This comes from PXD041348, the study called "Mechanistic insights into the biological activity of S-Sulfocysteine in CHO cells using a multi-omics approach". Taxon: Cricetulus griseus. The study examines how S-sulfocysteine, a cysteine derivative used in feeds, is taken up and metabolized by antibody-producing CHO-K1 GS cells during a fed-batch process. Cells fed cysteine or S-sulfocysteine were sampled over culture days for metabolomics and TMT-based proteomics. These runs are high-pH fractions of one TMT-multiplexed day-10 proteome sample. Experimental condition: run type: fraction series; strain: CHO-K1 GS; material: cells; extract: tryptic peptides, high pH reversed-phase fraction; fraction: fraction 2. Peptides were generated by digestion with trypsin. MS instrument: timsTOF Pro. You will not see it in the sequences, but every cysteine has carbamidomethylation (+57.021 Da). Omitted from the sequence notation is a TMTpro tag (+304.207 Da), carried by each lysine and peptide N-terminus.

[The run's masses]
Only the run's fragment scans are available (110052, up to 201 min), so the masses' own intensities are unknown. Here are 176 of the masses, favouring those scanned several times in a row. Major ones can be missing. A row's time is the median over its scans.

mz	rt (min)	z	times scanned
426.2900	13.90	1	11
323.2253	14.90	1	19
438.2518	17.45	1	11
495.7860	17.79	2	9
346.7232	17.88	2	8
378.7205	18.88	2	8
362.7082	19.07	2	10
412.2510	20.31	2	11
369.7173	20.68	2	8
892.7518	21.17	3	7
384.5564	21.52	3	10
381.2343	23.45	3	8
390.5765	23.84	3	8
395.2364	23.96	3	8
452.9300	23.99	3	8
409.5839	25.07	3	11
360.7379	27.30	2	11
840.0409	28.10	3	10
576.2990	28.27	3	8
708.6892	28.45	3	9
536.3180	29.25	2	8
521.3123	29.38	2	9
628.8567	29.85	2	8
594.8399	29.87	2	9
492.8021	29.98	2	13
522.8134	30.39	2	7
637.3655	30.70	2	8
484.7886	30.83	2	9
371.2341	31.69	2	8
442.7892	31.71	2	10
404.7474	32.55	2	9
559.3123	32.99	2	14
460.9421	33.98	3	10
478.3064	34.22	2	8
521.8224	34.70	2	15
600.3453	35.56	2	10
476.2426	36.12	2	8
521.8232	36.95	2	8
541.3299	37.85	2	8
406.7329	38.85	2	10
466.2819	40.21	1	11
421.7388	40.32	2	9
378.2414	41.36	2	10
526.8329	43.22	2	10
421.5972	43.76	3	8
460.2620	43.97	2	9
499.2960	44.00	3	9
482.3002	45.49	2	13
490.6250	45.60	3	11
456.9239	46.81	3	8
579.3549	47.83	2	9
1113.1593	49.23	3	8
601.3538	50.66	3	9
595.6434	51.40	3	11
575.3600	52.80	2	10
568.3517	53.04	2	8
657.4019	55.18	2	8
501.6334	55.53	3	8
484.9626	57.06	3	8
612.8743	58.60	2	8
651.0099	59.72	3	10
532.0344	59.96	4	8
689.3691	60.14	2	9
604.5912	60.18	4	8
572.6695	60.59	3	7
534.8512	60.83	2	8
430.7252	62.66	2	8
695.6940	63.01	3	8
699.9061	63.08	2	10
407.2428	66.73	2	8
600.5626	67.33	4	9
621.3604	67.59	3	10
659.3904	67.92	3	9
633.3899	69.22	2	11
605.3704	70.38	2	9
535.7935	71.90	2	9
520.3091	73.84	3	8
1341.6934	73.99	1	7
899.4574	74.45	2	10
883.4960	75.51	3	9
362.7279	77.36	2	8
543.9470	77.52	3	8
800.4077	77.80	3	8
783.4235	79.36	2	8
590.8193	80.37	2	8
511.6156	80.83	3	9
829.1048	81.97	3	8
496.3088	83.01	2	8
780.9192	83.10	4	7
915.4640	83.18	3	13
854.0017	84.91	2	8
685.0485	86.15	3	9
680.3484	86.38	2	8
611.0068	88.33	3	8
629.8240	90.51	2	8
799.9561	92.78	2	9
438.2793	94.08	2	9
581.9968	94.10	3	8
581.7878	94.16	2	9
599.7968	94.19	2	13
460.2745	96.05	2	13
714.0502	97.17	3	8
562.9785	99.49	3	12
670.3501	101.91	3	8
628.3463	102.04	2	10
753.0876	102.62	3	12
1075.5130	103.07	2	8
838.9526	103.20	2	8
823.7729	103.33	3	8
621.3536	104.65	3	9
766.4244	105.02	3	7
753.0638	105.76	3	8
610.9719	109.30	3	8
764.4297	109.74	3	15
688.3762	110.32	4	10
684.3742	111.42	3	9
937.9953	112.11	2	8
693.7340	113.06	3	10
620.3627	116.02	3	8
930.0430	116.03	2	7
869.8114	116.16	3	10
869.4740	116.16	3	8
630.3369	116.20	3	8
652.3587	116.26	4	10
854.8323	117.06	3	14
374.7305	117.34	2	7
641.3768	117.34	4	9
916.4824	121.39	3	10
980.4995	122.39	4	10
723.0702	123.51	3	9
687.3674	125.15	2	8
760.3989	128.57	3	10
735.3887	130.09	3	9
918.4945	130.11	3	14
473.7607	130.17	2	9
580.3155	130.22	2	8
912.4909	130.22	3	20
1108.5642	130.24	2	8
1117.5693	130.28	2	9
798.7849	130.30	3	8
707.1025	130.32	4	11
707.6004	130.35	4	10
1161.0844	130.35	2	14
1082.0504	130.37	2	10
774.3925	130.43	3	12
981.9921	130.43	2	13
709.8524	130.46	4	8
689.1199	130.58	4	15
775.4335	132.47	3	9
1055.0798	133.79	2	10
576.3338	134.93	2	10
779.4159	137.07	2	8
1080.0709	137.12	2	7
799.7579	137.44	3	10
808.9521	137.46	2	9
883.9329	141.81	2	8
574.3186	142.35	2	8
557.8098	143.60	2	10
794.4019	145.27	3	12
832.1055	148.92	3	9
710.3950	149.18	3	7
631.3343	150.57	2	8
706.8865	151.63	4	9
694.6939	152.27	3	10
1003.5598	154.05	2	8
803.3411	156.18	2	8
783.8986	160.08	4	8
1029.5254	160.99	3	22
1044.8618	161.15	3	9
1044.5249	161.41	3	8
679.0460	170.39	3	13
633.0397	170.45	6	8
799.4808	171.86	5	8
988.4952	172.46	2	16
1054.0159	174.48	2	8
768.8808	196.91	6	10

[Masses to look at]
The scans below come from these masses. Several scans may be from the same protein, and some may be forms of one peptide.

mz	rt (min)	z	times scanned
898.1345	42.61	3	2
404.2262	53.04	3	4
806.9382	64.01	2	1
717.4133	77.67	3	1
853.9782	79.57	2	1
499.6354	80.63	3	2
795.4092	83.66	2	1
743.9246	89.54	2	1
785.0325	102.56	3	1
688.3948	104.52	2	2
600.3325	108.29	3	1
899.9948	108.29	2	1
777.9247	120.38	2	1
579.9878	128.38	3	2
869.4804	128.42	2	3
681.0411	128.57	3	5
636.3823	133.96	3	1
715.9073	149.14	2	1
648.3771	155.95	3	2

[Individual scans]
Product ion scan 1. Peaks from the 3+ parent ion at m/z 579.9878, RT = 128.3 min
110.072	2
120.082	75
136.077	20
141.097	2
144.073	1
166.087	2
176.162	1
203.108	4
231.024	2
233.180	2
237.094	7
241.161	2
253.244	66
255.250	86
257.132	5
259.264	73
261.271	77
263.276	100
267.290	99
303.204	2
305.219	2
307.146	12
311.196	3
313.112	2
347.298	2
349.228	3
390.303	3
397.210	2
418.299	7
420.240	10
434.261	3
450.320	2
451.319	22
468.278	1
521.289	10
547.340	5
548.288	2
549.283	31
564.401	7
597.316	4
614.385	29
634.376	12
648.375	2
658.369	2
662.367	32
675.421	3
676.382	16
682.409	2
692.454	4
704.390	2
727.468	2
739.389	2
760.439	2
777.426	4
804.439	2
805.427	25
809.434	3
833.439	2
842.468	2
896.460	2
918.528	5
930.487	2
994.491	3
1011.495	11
Sequence: DELFSDIYK
Probability correct: 99%
Protein: Translationally-controlled tumor protein (Tpt1, A0A8C2MTK2)
Assigned peaks:
  120.082 imm(F)
  136.077 imm(Y)
  420.240 b1
  451.319 y1
  521.289 a2
  549.283 b2
  614.385 y2
  634.376 a3
  662.367 b3
  727.468 y3
  809.434 b4
  896.460 b5
  1011.495 b6

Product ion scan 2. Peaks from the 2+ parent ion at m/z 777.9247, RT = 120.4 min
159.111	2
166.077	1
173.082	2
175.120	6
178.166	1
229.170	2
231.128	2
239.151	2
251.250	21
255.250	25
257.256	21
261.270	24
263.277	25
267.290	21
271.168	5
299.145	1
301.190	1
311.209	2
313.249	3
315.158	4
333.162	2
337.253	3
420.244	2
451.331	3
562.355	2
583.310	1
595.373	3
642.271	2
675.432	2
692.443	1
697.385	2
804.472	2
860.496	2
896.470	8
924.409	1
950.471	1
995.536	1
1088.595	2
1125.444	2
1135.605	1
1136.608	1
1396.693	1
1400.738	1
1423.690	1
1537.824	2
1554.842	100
Sequence: DYLSVAQDALR
Probability correct: 90%
Protein: Protein WWC2 isoform X2 (Wwc2, A0A8C2MD22)
Assigned peaks:
  175.120 y1
  420.244 b1
  583.310 b2
  1135.605 y10
  1136.608 y10 M+1
  1554.842 precursor

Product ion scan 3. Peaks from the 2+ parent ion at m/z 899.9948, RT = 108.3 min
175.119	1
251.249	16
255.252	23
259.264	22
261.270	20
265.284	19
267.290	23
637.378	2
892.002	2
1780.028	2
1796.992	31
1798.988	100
Sequence: ADGLCLEVEGK
Probability correct: 60%
Protein: Translationally-controlled tumor protein (Tpt1, A0A8C2MTK2), if the peptide is right
Assigned peaks:
  637.378 y3
  1798.988 precursor

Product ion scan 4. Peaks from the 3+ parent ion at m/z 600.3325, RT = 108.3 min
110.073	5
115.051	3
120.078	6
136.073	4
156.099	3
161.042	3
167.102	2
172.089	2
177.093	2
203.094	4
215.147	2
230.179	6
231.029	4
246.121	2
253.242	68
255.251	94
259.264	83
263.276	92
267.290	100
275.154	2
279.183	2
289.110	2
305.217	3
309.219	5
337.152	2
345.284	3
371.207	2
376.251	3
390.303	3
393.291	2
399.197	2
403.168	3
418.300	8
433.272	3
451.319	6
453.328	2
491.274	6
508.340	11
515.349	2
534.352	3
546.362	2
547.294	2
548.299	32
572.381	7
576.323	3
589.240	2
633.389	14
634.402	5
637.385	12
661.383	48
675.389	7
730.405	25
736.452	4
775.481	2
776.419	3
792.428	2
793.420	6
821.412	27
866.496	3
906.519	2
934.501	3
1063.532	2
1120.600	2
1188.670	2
Sequence: ADGLCLEVEGK
Probability correct: 99%
Protein: Translationally-controlled tumor protein (Tpt1, A0A8C2MTK2)
Assigned peaks:
  376.251 b1
  451.319 y1
  491.274 b2
  508.340 y2
  548.299 b3
  633.389 a4
  637.385 y3
  661.383 b4
  736.452 y4
  793.420 a5
  821.412 b5
  934.501 b6
  1063.532 b7
  1120.600 y7-H2O

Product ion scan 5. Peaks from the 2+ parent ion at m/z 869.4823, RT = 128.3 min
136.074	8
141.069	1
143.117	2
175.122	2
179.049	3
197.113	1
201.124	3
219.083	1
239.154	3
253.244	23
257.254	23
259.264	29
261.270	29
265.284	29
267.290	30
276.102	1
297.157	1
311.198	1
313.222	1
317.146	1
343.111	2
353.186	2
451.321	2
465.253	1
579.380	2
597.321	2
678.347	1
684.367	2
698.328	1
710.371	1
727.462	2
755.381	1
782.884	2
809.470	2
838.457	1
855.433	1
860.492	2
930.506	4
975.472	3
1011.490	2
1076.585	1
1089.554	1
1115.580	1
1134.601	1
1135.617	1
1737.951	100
The same neutral mass as scan 1, at another charge and at about the same time. Shared peaks include scan 1's b6, y1 and y3.
Sequence: DELFSDIYK
Probability correct: 90%
Protein: Translationally-controlled tumor protein (Tpt1, A0A8C2MTK2)
Assigned peaks:
  136.074 imm(Y)
  451.321 y1
  727.462 y3
  860.492 precursor-H2O^2+
  1011.490 b6
  1076.585 y6
  1737.951 precursor

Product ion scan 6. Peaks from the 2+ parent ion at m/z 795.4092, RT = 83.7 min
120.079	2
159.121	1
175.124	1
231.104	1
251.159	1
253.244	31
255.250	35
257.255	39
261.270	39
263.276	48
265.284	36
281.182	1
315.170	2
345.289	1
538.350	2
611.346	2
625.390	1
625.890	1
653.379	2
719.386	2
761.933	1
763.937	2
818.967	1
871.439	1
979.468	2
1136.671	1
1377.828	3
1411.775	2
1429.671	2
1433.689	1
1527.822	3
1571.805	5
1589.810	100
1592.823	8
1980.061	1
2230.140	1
Sequence: DGLEMEKC
Probability correct: 90%
Protein: Translationally-controlled tumor protein (Tpt1, A0A8C2MTK2)
Assigned peaks:
  611.346 y2
  719.386 b4
  871.439 y4
  979.468 b6
  1411.775 b7
  1589.810 precursor

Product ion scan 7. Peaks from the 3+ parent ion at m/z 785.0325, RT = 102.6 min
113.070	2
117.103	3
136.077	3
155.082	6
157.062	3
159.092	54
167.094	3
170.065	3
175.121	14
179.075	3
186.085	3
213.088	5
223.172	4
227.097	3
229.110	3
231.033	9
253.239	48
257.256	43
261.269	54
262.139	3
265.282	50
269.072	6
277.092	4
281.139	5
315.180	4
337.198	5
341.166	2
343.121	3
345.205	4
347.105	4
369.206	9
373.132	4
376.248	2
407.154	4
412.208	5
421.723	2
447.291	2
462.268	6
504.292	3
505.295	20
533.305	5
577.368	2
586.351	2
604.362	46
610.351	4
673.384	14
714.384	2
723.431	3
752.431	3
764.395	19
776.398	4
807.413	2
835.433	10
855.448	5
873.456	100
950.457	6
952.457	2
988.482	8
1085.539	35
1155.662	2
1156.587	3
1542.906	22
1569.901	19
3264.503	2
Sequence: AEVCADCSAPDPGWASISR
Probability correct: 99%
Protein: GIT ArfGAP 1 (Git1, A0A8C2MJ29)
Assigned peaks:
  155.082 PG internal
  159.092 imm(W)
  175.121 y1
  213.088 PD internal
  347.105 CAD internal
  376.248 b1
  462.268 y4
  505.295 b2
  533.305 y5
  586.351 b3-H2O
  604.362 b3
  764.395 b4
  776.398 y7
  835.433 b5
  855.448 y8-H2O
  873.456 y8
  950.457 b6
  988.482 y9
  1085.539 y10
  1156.587 y11

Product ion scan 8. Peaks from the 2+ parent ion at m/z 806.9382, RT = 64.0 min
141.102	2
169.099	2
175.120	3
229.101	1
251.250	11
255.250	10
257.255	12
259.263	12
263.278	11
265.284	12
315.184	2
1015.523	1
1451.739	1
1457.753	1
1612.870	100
Sequence: GGGPAGAGGEAPAALR
Probability correct: 60%
Protein: Exosome complex component MTR3 (Exosc6, A0A8C2LEA3), if the peptide is right
Assigned peaks:
  175.120 y1
  1015.523 b10
  1612.870 precursor

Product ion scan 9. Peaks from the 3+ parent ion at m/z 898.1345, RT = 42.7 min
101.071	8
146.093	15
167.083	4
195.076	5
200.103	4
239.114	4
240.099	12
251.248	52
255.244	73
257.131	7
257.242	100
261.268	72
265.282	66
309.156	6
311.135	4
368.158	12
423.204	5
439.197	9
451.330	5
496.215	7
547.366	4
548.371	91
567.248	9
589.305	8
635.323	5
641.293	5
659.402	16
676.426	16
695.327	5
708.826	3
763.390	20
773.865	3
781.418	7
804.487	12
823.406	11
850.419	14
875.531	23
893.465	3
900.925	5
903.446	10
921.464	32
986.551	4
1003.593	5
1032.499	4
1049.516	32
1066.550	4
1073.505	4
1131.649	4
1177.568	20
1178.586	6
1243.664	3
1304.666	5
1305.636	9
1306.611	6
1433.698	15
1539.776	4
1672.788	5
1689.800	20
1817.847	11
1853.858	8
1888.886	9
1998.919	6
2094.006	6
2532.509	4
Sequence: DSQQSAQQQQQQQAQQPK
Probability correct: 99%
Protein: Cyclin-K (Ccnk, A0A9J7K660)
Assigned peaks:
  101.071 imm(Q)
  548.371 y2
  635.323 b3
  659.402 y3-NH3
  676.426 y3
  763.390 b4
  804.487 y4
  850.419 b5
  875.531 y5
  893.465 a6
  903.446 b6-H2O
  921.464 b6
  986.551 y6-NH3
  1003.593 y6
  1032.499 b7-NH3
  1049.516 b7
  1131.649 y7
  1177.568 b8
  1305.636 b9
  1433.698 b10
  1672.788 b12-NH3
  1689.800 b12
  1817.847 b13
  1888.886 b14
  1998.919 b15-H2O

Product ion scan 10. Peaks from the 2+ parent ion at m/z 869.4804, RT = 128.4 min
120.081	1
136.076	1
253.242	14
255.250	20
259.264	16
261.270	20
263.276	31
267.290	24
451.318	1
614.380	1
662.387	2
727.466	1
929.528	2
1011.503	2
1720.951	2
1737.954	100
Same precursor as scan 5 and at about the same time. Shared peaks include that scan's b6, y1 and y3.
Sequence: DELFSDIYK
Probability correct: 90%
Protein: Translationally-controlled tumor protein (Tpt1, A0A8C2MTK2)
Assigned peaks:
  120.081 imm(F)
  136.076 imm(Y)
  451.318 y1
  614.380 y2
  727.466 y3
  929.528 y5
  1011.503 b6
  1737.954 precursor

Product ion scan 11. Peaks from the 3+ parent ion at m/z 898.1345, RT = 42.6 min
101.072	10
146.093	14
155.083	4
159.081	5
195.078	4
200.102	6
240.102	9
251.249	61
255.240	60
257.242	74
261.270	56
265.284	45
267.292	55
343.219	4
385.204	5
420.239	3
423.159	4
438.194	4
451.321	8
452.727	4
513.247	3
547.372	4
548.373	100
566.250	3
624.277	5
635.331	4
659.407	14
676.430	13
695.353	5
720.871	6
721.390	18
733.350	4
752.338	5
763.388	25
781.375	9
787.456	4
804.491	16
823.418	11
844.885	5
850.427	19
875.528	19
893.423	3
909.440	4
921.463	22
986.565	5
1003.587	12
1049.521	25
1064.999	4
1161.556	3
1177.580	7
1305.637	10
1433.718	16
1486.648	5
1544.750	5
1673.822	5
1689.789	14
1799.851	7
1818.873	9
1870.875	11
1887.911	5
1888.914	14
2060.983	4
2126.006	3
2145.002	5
Same precursor as scan 9 and at about the same time. Shared peaks include scan 9's b9, b12, b14, y2, y3, y4, y5 and y6.
Sequence: DSQQSAQQQQQQQAQQPK
Probability correct: 99%
Protein: Cyclin-K (Ccnk, A0A9J7K660)
Assigned peaks:
  101.072 imm(Q)
  200.102 AQ internal
  420.239 b1
  451.321 y1
  548.373 y2
  635.331 b3
  659.407 y3-NH3
  676.430 y3
  763.388 b4
  787.456 y4-NH3
  804.491 y4
  850.427 b5
  875.528 y5
  921.463 b6
  986.565 y6-NH3
  1003.587 y6
  1049.521 b7
  1177.580 b8
  1305.637 b9
  1544.750 b11-NH3
  1689.789 b12
  1799.851 b13-H2O
  1870.875 b14-H2O
  1888.914 b14
  2145.002 b16

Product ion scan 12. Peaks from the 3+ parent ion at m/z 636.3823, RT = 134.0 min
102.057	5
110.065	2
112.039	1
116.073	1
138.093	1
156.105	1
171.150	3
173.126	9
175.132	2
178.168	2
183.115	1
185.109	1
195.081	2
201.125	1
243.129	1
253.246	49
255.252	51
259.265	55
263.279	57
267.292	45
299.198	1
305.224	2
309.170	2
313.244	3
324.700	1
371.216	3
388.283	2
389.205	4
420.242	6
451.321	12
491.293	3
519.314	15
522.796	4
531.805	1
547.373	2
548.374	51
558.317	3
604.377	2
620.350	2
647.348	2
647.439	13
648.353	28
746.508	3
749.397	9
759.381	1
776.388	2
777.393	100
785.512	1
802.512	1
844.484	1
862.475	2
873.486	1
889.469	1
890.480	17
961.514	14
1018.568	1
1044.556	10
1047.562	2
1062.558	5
Sequence: DVEEIATVVVPK
Probability correct: 99%
Protein: Protein LLP homolog (Llph, G3GY09)
Assigned peaks:
  183.115 TV-H2O internal
  201.125 TV internal
  420.242 b1
  451.321 y1
  519.314 b2
  548.374 y2
  620.350 a3
  647.439 y3
  648.353 b3
  746.508 y4
  749.397 a4
  759.381 b4-H2O
  777.393 b4
  890.480 b5
  961.514 b6
  1044.556 b7-H2O
  1062.558 b7

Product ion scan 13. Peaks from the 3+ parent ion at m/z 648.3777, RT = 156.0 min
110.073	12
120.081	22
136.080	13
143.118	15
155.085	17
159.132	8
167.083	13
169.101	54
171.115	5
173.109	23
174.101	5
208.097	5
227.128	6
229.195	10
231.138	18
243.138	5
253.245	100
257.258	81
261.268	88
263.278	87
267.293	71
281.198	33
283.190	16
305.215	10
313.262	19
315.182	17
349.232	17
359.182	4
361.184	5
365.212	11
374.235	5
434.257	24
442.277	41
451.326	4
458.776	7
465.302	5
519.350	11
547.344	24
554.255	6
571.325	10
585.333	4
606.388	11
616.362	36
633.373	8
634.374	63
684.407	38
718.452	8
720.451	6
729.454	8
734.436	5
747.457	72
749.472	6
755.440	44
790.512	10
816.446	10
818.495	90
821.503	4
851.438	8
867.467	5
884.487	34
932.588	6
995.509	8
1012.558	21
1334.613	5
Sequence: ELSLALQEALEPAVR
Probability correct: 99%
Protein: Exosome complex component MTR3 (Exosc6, A0A8C2LEA3)
Assigned peaks:
  305.215 whole tag
  434.257 b1
  442.277 y4
  519.350 a2
  547.344 b2
  571.325 y5
  606.388 a3
  616.362 b3-H2O
  634.374 b3
  684.407 y6
  729.454 b4-H2O
  747.457 b4
  755.440 y7
  818.495 b5
  867.467 y8-NH3
  884.487 y8
  995.509 y9-NH3
  1012.558 y9

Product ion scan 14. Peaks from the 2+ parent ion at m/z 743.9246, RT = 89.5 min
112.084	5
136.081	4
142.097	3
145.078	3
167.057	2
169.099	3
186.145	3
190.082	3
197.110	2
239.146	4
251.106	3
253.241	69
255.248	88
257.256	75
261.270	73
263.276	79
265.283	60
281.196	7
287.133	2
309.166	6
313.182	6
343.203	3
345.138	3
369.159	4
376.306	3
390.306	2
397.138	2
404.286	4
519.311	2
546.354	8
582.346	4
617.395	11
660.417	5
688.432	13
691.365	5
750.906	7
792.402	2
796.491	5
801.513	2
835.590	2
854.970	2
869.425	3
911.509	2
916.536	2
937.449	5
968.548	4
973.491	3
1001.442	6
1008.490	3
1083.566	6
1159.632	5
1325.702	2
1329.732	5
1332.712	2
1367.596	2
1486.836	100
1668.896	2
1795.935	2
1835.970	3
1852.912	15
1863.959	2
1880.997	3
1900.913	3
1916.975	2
Sequence: VDGDTIMK
Probability correct: 90%
Protein: Protein LLP homolog (Llph, G3GY09)
Assigned peaks:
  404.286 b1
  519.311 b2
  691.365 b4
  792.402 b5
  796.491 y4
  911.509 y5
  968.548 y6
  1083.566 y7
  1486.836 precursor

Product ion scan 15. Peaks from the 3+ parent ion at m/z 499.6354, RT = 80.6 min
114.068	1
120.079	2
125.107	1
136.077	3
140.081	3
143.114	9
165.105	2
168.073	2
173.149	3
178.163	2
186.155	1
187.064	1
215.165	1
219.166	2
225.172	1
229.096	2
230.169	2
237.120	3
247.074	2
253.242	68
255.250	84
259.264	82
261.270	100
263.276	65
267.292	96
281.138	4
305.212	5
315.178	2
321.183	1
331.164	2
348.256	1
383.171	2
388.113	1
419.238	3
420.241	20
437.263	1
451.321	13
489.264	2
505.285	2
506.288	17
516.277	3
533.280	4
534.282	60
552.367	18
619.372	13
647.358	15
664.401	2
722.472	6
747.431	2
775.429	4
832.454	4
Sequence: not identified

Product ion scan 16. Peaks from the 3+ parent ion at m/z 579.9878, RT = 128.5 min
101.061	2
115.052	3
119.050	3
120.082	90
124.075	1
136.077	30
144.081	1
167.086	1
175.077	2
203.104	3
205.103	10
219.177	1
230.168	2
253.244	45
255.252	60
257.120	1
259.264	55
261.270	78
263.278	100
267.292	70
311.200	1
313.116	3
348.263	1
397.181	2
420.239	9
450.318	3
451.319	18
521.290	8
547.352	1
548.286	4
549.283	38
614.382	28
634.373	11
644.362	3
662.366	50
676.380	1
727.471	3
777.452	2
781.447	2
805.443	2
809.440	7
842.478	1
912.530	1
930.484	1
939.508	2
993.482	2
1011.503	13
The same precursor as scan 1 and at about the same time. Recurring here: scan 1's b1, b2, b3, b4, b6, y1, y2 and y3.
Sequence: DELFSDIYK
Probability correct: 99%
Protein: Translationally-controlled tumor protein (Tpt1, A0A8C2MTK2)
Assigned peaks:
  120.082 imm(F)
  136.077 imm(Y)
  420.239 b1
  451.319 y1
  521.290 a2
  549.283 b2
  614.382 y2
  634.373 a3
  644.362 b3-H2O
  662.366 b3
  727.471 y3
  809.440 b4
  842.478 y4
  993.482 b6-H2O
  1011.503 b6

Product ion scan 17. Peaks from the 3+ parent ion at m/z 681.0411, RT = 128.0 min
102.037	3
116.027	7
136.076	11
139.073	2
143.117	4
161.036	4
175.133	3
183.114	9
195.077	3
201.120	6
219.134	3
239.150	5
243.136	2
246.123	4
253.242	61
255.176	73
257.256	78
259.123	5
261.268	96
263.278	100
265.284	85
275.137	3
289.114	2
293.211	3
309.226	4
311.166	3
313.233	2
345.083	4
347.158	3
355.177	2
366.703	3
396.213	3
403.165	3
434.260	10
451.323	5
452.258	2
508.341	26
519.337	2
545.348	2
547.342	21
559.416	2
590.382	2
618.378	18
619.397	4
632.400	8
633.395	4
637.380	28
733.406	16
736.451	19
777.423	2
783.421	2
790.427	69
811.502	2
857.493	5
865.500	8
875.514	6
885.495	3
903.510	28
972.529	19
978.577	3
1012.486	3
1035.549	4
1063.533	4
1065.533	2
Against scan 4, the neutral mass is about 242.13 Da heavier. Recurring here: scan 4's y1, y2, y3 and y4. Moved by the same mass: scan 4's b1 to 618.378 (b3 here), b2 to 733.406 (b4 here), b3 to 790.427 (b5 here), b4 to 903.510 (b6 here), b5 to 1063.533 (b7 here).
Sequence: EIADGLCLEVEGK
Probability correct: 99%
Protein: Translationally-controlled tumor protein (Tpt1, A0A8C2MTK2)
Assigned peaks:
  403.165 CLE internal
  434.260 b1
  451.323 y1
  508.341 y2
  547.342 b2
  590.382 a3
  618.378 b3
  637.380 y3
  733.406 b4
  736.451 y4
  790.427 b5
  865.500 y5
  875.514 a6
  885.495 b6-H2O
  903.510 b6
  978.577 y6
  1035.549 a7
  1063.533 b7

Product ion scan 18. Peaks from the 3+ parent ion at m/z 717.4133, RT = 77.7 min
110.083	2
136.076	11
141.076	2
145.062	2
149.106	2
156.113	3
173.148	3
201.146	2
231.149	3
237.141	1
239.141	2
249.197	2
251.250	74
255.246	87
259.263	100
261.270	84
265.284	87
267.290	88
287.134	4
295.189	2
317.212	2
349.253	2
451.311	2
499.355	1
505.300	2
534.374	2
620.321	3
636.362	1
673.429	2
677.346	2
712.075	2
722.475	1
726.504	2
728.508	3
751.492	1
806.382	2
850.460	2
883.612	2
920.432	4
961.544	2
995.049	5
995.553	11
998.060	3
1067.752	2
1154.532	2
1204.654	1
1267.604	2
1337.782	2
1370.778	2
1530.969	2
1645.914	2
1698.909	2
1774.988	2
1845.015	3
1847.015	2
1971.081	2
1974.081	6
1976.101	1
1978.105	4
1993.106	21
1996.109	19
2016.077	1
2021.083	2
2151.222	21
Sequence: AEDGENYAIKK
Probability correct: 90%
Protein: Tubulin-specific chaperone A (Tbca, A0A3L7I5Q3)
Assigned peaks:
  136.076 imm(Y)
  451.311 y1
  505.300 b2
  534.374 y4^2+
  620.321 b3
  677.346 b4
  806.382 b5
  850.460 b10^2+
  883.612 y2
  920.432 b6
  1067.752 y4
  1154.532 b8
  1267.604 b9
  1645.914 y9
  1774.988 y10

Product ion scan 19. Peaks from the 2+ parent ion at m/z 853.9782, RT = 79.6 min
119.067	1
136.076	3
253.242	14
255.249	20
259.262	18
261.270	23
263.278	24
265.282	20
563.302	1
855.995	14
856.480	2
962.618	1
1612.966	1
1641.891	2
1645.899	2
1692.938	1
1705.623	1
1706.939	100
Sequence: YTEQITSEK
Probability correct: 60%
Protein: NADH dehydrogenase [ubiquinone] 1 alpha subcomplex subunit 5 (Ndufa5, A0A8C2LLA0), if the peptide is right
Assigned peaks:
  136.076 imm(Y)
  1706.939 precursor

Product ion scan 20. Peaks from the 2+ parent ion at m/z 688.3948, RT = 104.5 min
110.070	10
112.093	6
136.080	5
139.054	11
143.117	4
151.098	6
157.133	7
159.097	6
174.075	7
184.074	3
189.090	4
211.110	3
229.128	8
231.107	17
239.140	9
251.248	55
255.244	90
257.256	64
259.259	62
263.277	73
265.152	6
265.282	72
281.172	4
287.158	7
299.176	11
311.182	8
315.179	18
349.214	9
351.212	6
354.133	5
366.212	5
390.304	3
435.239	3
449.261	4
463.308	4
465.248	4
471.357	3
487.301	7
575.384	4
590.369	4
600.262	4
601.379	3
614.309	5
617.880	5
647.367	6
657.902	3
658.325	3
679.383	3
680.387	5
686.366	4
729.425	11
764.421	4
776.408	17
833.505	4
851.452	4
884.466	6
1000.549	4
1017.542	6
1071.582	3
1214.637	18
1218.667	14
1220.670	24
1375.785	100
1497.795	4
Sequence: LNDELQALR
Probability correct: 90%
Protein: Protein WWC2 isoform X2 (Wwc2, A0A8C2MD22)
Assigned peaks:
  390.304 a1
  487.301 y4
  647.367 b3
  679.383 precursor-H2O^2+
  729.425 y6
  776.408 b4
  1017.542 b6
  1375.785 precursor

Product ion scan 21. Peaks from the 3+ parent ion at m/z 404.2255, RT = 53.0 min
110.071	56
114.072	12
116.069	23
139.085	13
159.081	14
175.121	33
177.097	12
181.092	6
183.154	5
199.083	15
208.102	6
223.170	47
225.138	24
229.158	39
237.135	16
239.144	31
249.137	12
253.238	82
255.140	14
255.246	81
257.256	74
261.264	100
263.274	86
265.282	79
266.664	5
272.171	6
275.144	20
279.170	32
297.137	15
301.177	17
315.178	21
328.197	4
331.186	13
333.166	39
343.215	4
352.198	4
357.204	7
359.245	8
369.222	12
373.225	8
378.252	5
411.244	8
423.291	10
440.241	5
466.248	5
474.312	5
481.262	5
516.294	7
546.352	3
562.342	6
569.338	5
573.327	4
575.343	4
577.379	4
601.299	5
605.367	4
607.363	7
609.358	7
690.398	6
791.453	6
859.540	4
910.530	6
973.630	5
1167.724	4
Sequence: no reliable match

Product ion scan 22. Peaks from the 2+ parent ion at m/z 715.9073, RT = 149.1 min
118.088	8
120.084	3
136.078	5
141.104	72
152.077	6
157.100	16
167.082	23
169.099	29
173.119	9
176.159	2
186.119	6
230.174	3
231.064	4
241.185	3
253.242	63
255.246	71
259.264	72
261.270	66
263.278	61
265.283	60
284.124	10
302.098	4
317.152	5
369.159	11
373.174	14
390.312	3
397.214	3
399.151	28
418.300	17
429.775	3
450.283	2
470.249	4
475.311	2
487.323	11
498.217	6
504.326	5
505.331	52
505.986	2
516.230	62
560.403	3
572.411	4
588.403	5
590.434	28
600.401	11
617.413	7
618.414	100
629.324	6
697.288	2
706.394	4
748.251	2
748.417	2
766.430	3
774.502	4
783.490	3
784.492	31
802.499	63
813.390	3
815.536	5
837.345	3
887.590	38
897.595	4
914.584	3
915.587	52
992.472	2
Sequence: ISIPSLPADDV
Probability correct: 99%
Protein: Protein WWC2 isoform X2 (Wwc2, A0A8C2MD22)
Assigned peaks:
  118.088 y1
  284.124 PAD internal
  302.098 ADD internal
  399.151 PADD internal
  418.300 b1
  487.323 b2-H2O
  498.217 y5-H2O
  505.331 b2
  516.230 y5
  600.401 b3-H2O
  618.414 b3
  629.324 y6
  774.502 a5
  784.492 b5-H2O
  802.499 b5
  813.390 y8
  887.590 a6
  915.587 b6

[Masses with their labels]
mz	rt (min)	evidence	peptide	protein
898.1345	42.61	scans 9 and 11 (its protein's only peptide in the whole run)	DSQQSAQQQQQQQAQQPK	Ccnk (rests on one peptide)
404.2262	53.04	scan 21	unassigned	-
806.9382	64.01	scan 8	GGGPAGAGGEAPAALR (uncertain)	Exosc6, if the peptide is right
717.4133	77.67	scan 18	AEDGENYAIKK	Tbca
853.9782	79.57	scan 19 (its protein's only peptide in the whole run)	YTEQITSEK (uncertain)	Ndufa5, if the peptide is right (rests on one peptide)
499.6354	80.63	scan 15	unassigned	-
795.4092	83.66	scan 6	DGLEMEKC	Tpt1
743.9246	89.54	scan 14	VDGDTIMK	Llph
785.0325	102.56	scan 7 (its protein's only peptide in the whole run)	AEVCADCSAPDPGWASISR	Git1 (rests on one peptide)
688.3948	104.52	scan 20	LNDELQALR	Wwc2
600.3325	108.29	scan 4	ADGLCLEVEGK	Tpt1
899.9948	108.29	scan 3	ADGLCLEVEGK (uncertain)	Tpt1, if the peptide is right
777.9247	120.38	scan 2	DYLSVAQDALR	Wwc2
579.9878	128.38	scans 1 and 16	DELFSDIYK	Tpt1
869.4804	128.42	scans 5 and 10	DELFSDIYK	Tpt1
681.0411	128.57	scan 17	EIADGLCLEVEGK	Tpt1
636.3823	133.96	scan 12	DVEEIATVVVPK	Llph
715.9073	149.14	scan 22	ISIPSLPADDV	Wwc2
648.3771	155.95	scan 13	ELSLALQEALEPAVR	Exosc6

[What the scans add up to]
- Scans 1, 4, 5, 6, 10, 16 and 17: 4 peptides of Translationally-controlled tumor protein (Tpt1, A0A8C2MTK2). These scans cover residues 11-19, 22-34 and 165-172 of its 176 residues. Scan 3 may belong here too.
- Scans 2, 20 and 22: 3 peptides of Protein WWC2 isoform X2 (Wwc2, A0A8C2MD22). These scans cover residues 102-112, 1081-1089 and 1180-1190 of its 1190 residues.
- Scans 12 and 14: 2 peptides of Protein LLP homolog (Llph, G3GY09). These scans cover residues 35-54 of its 125 residues.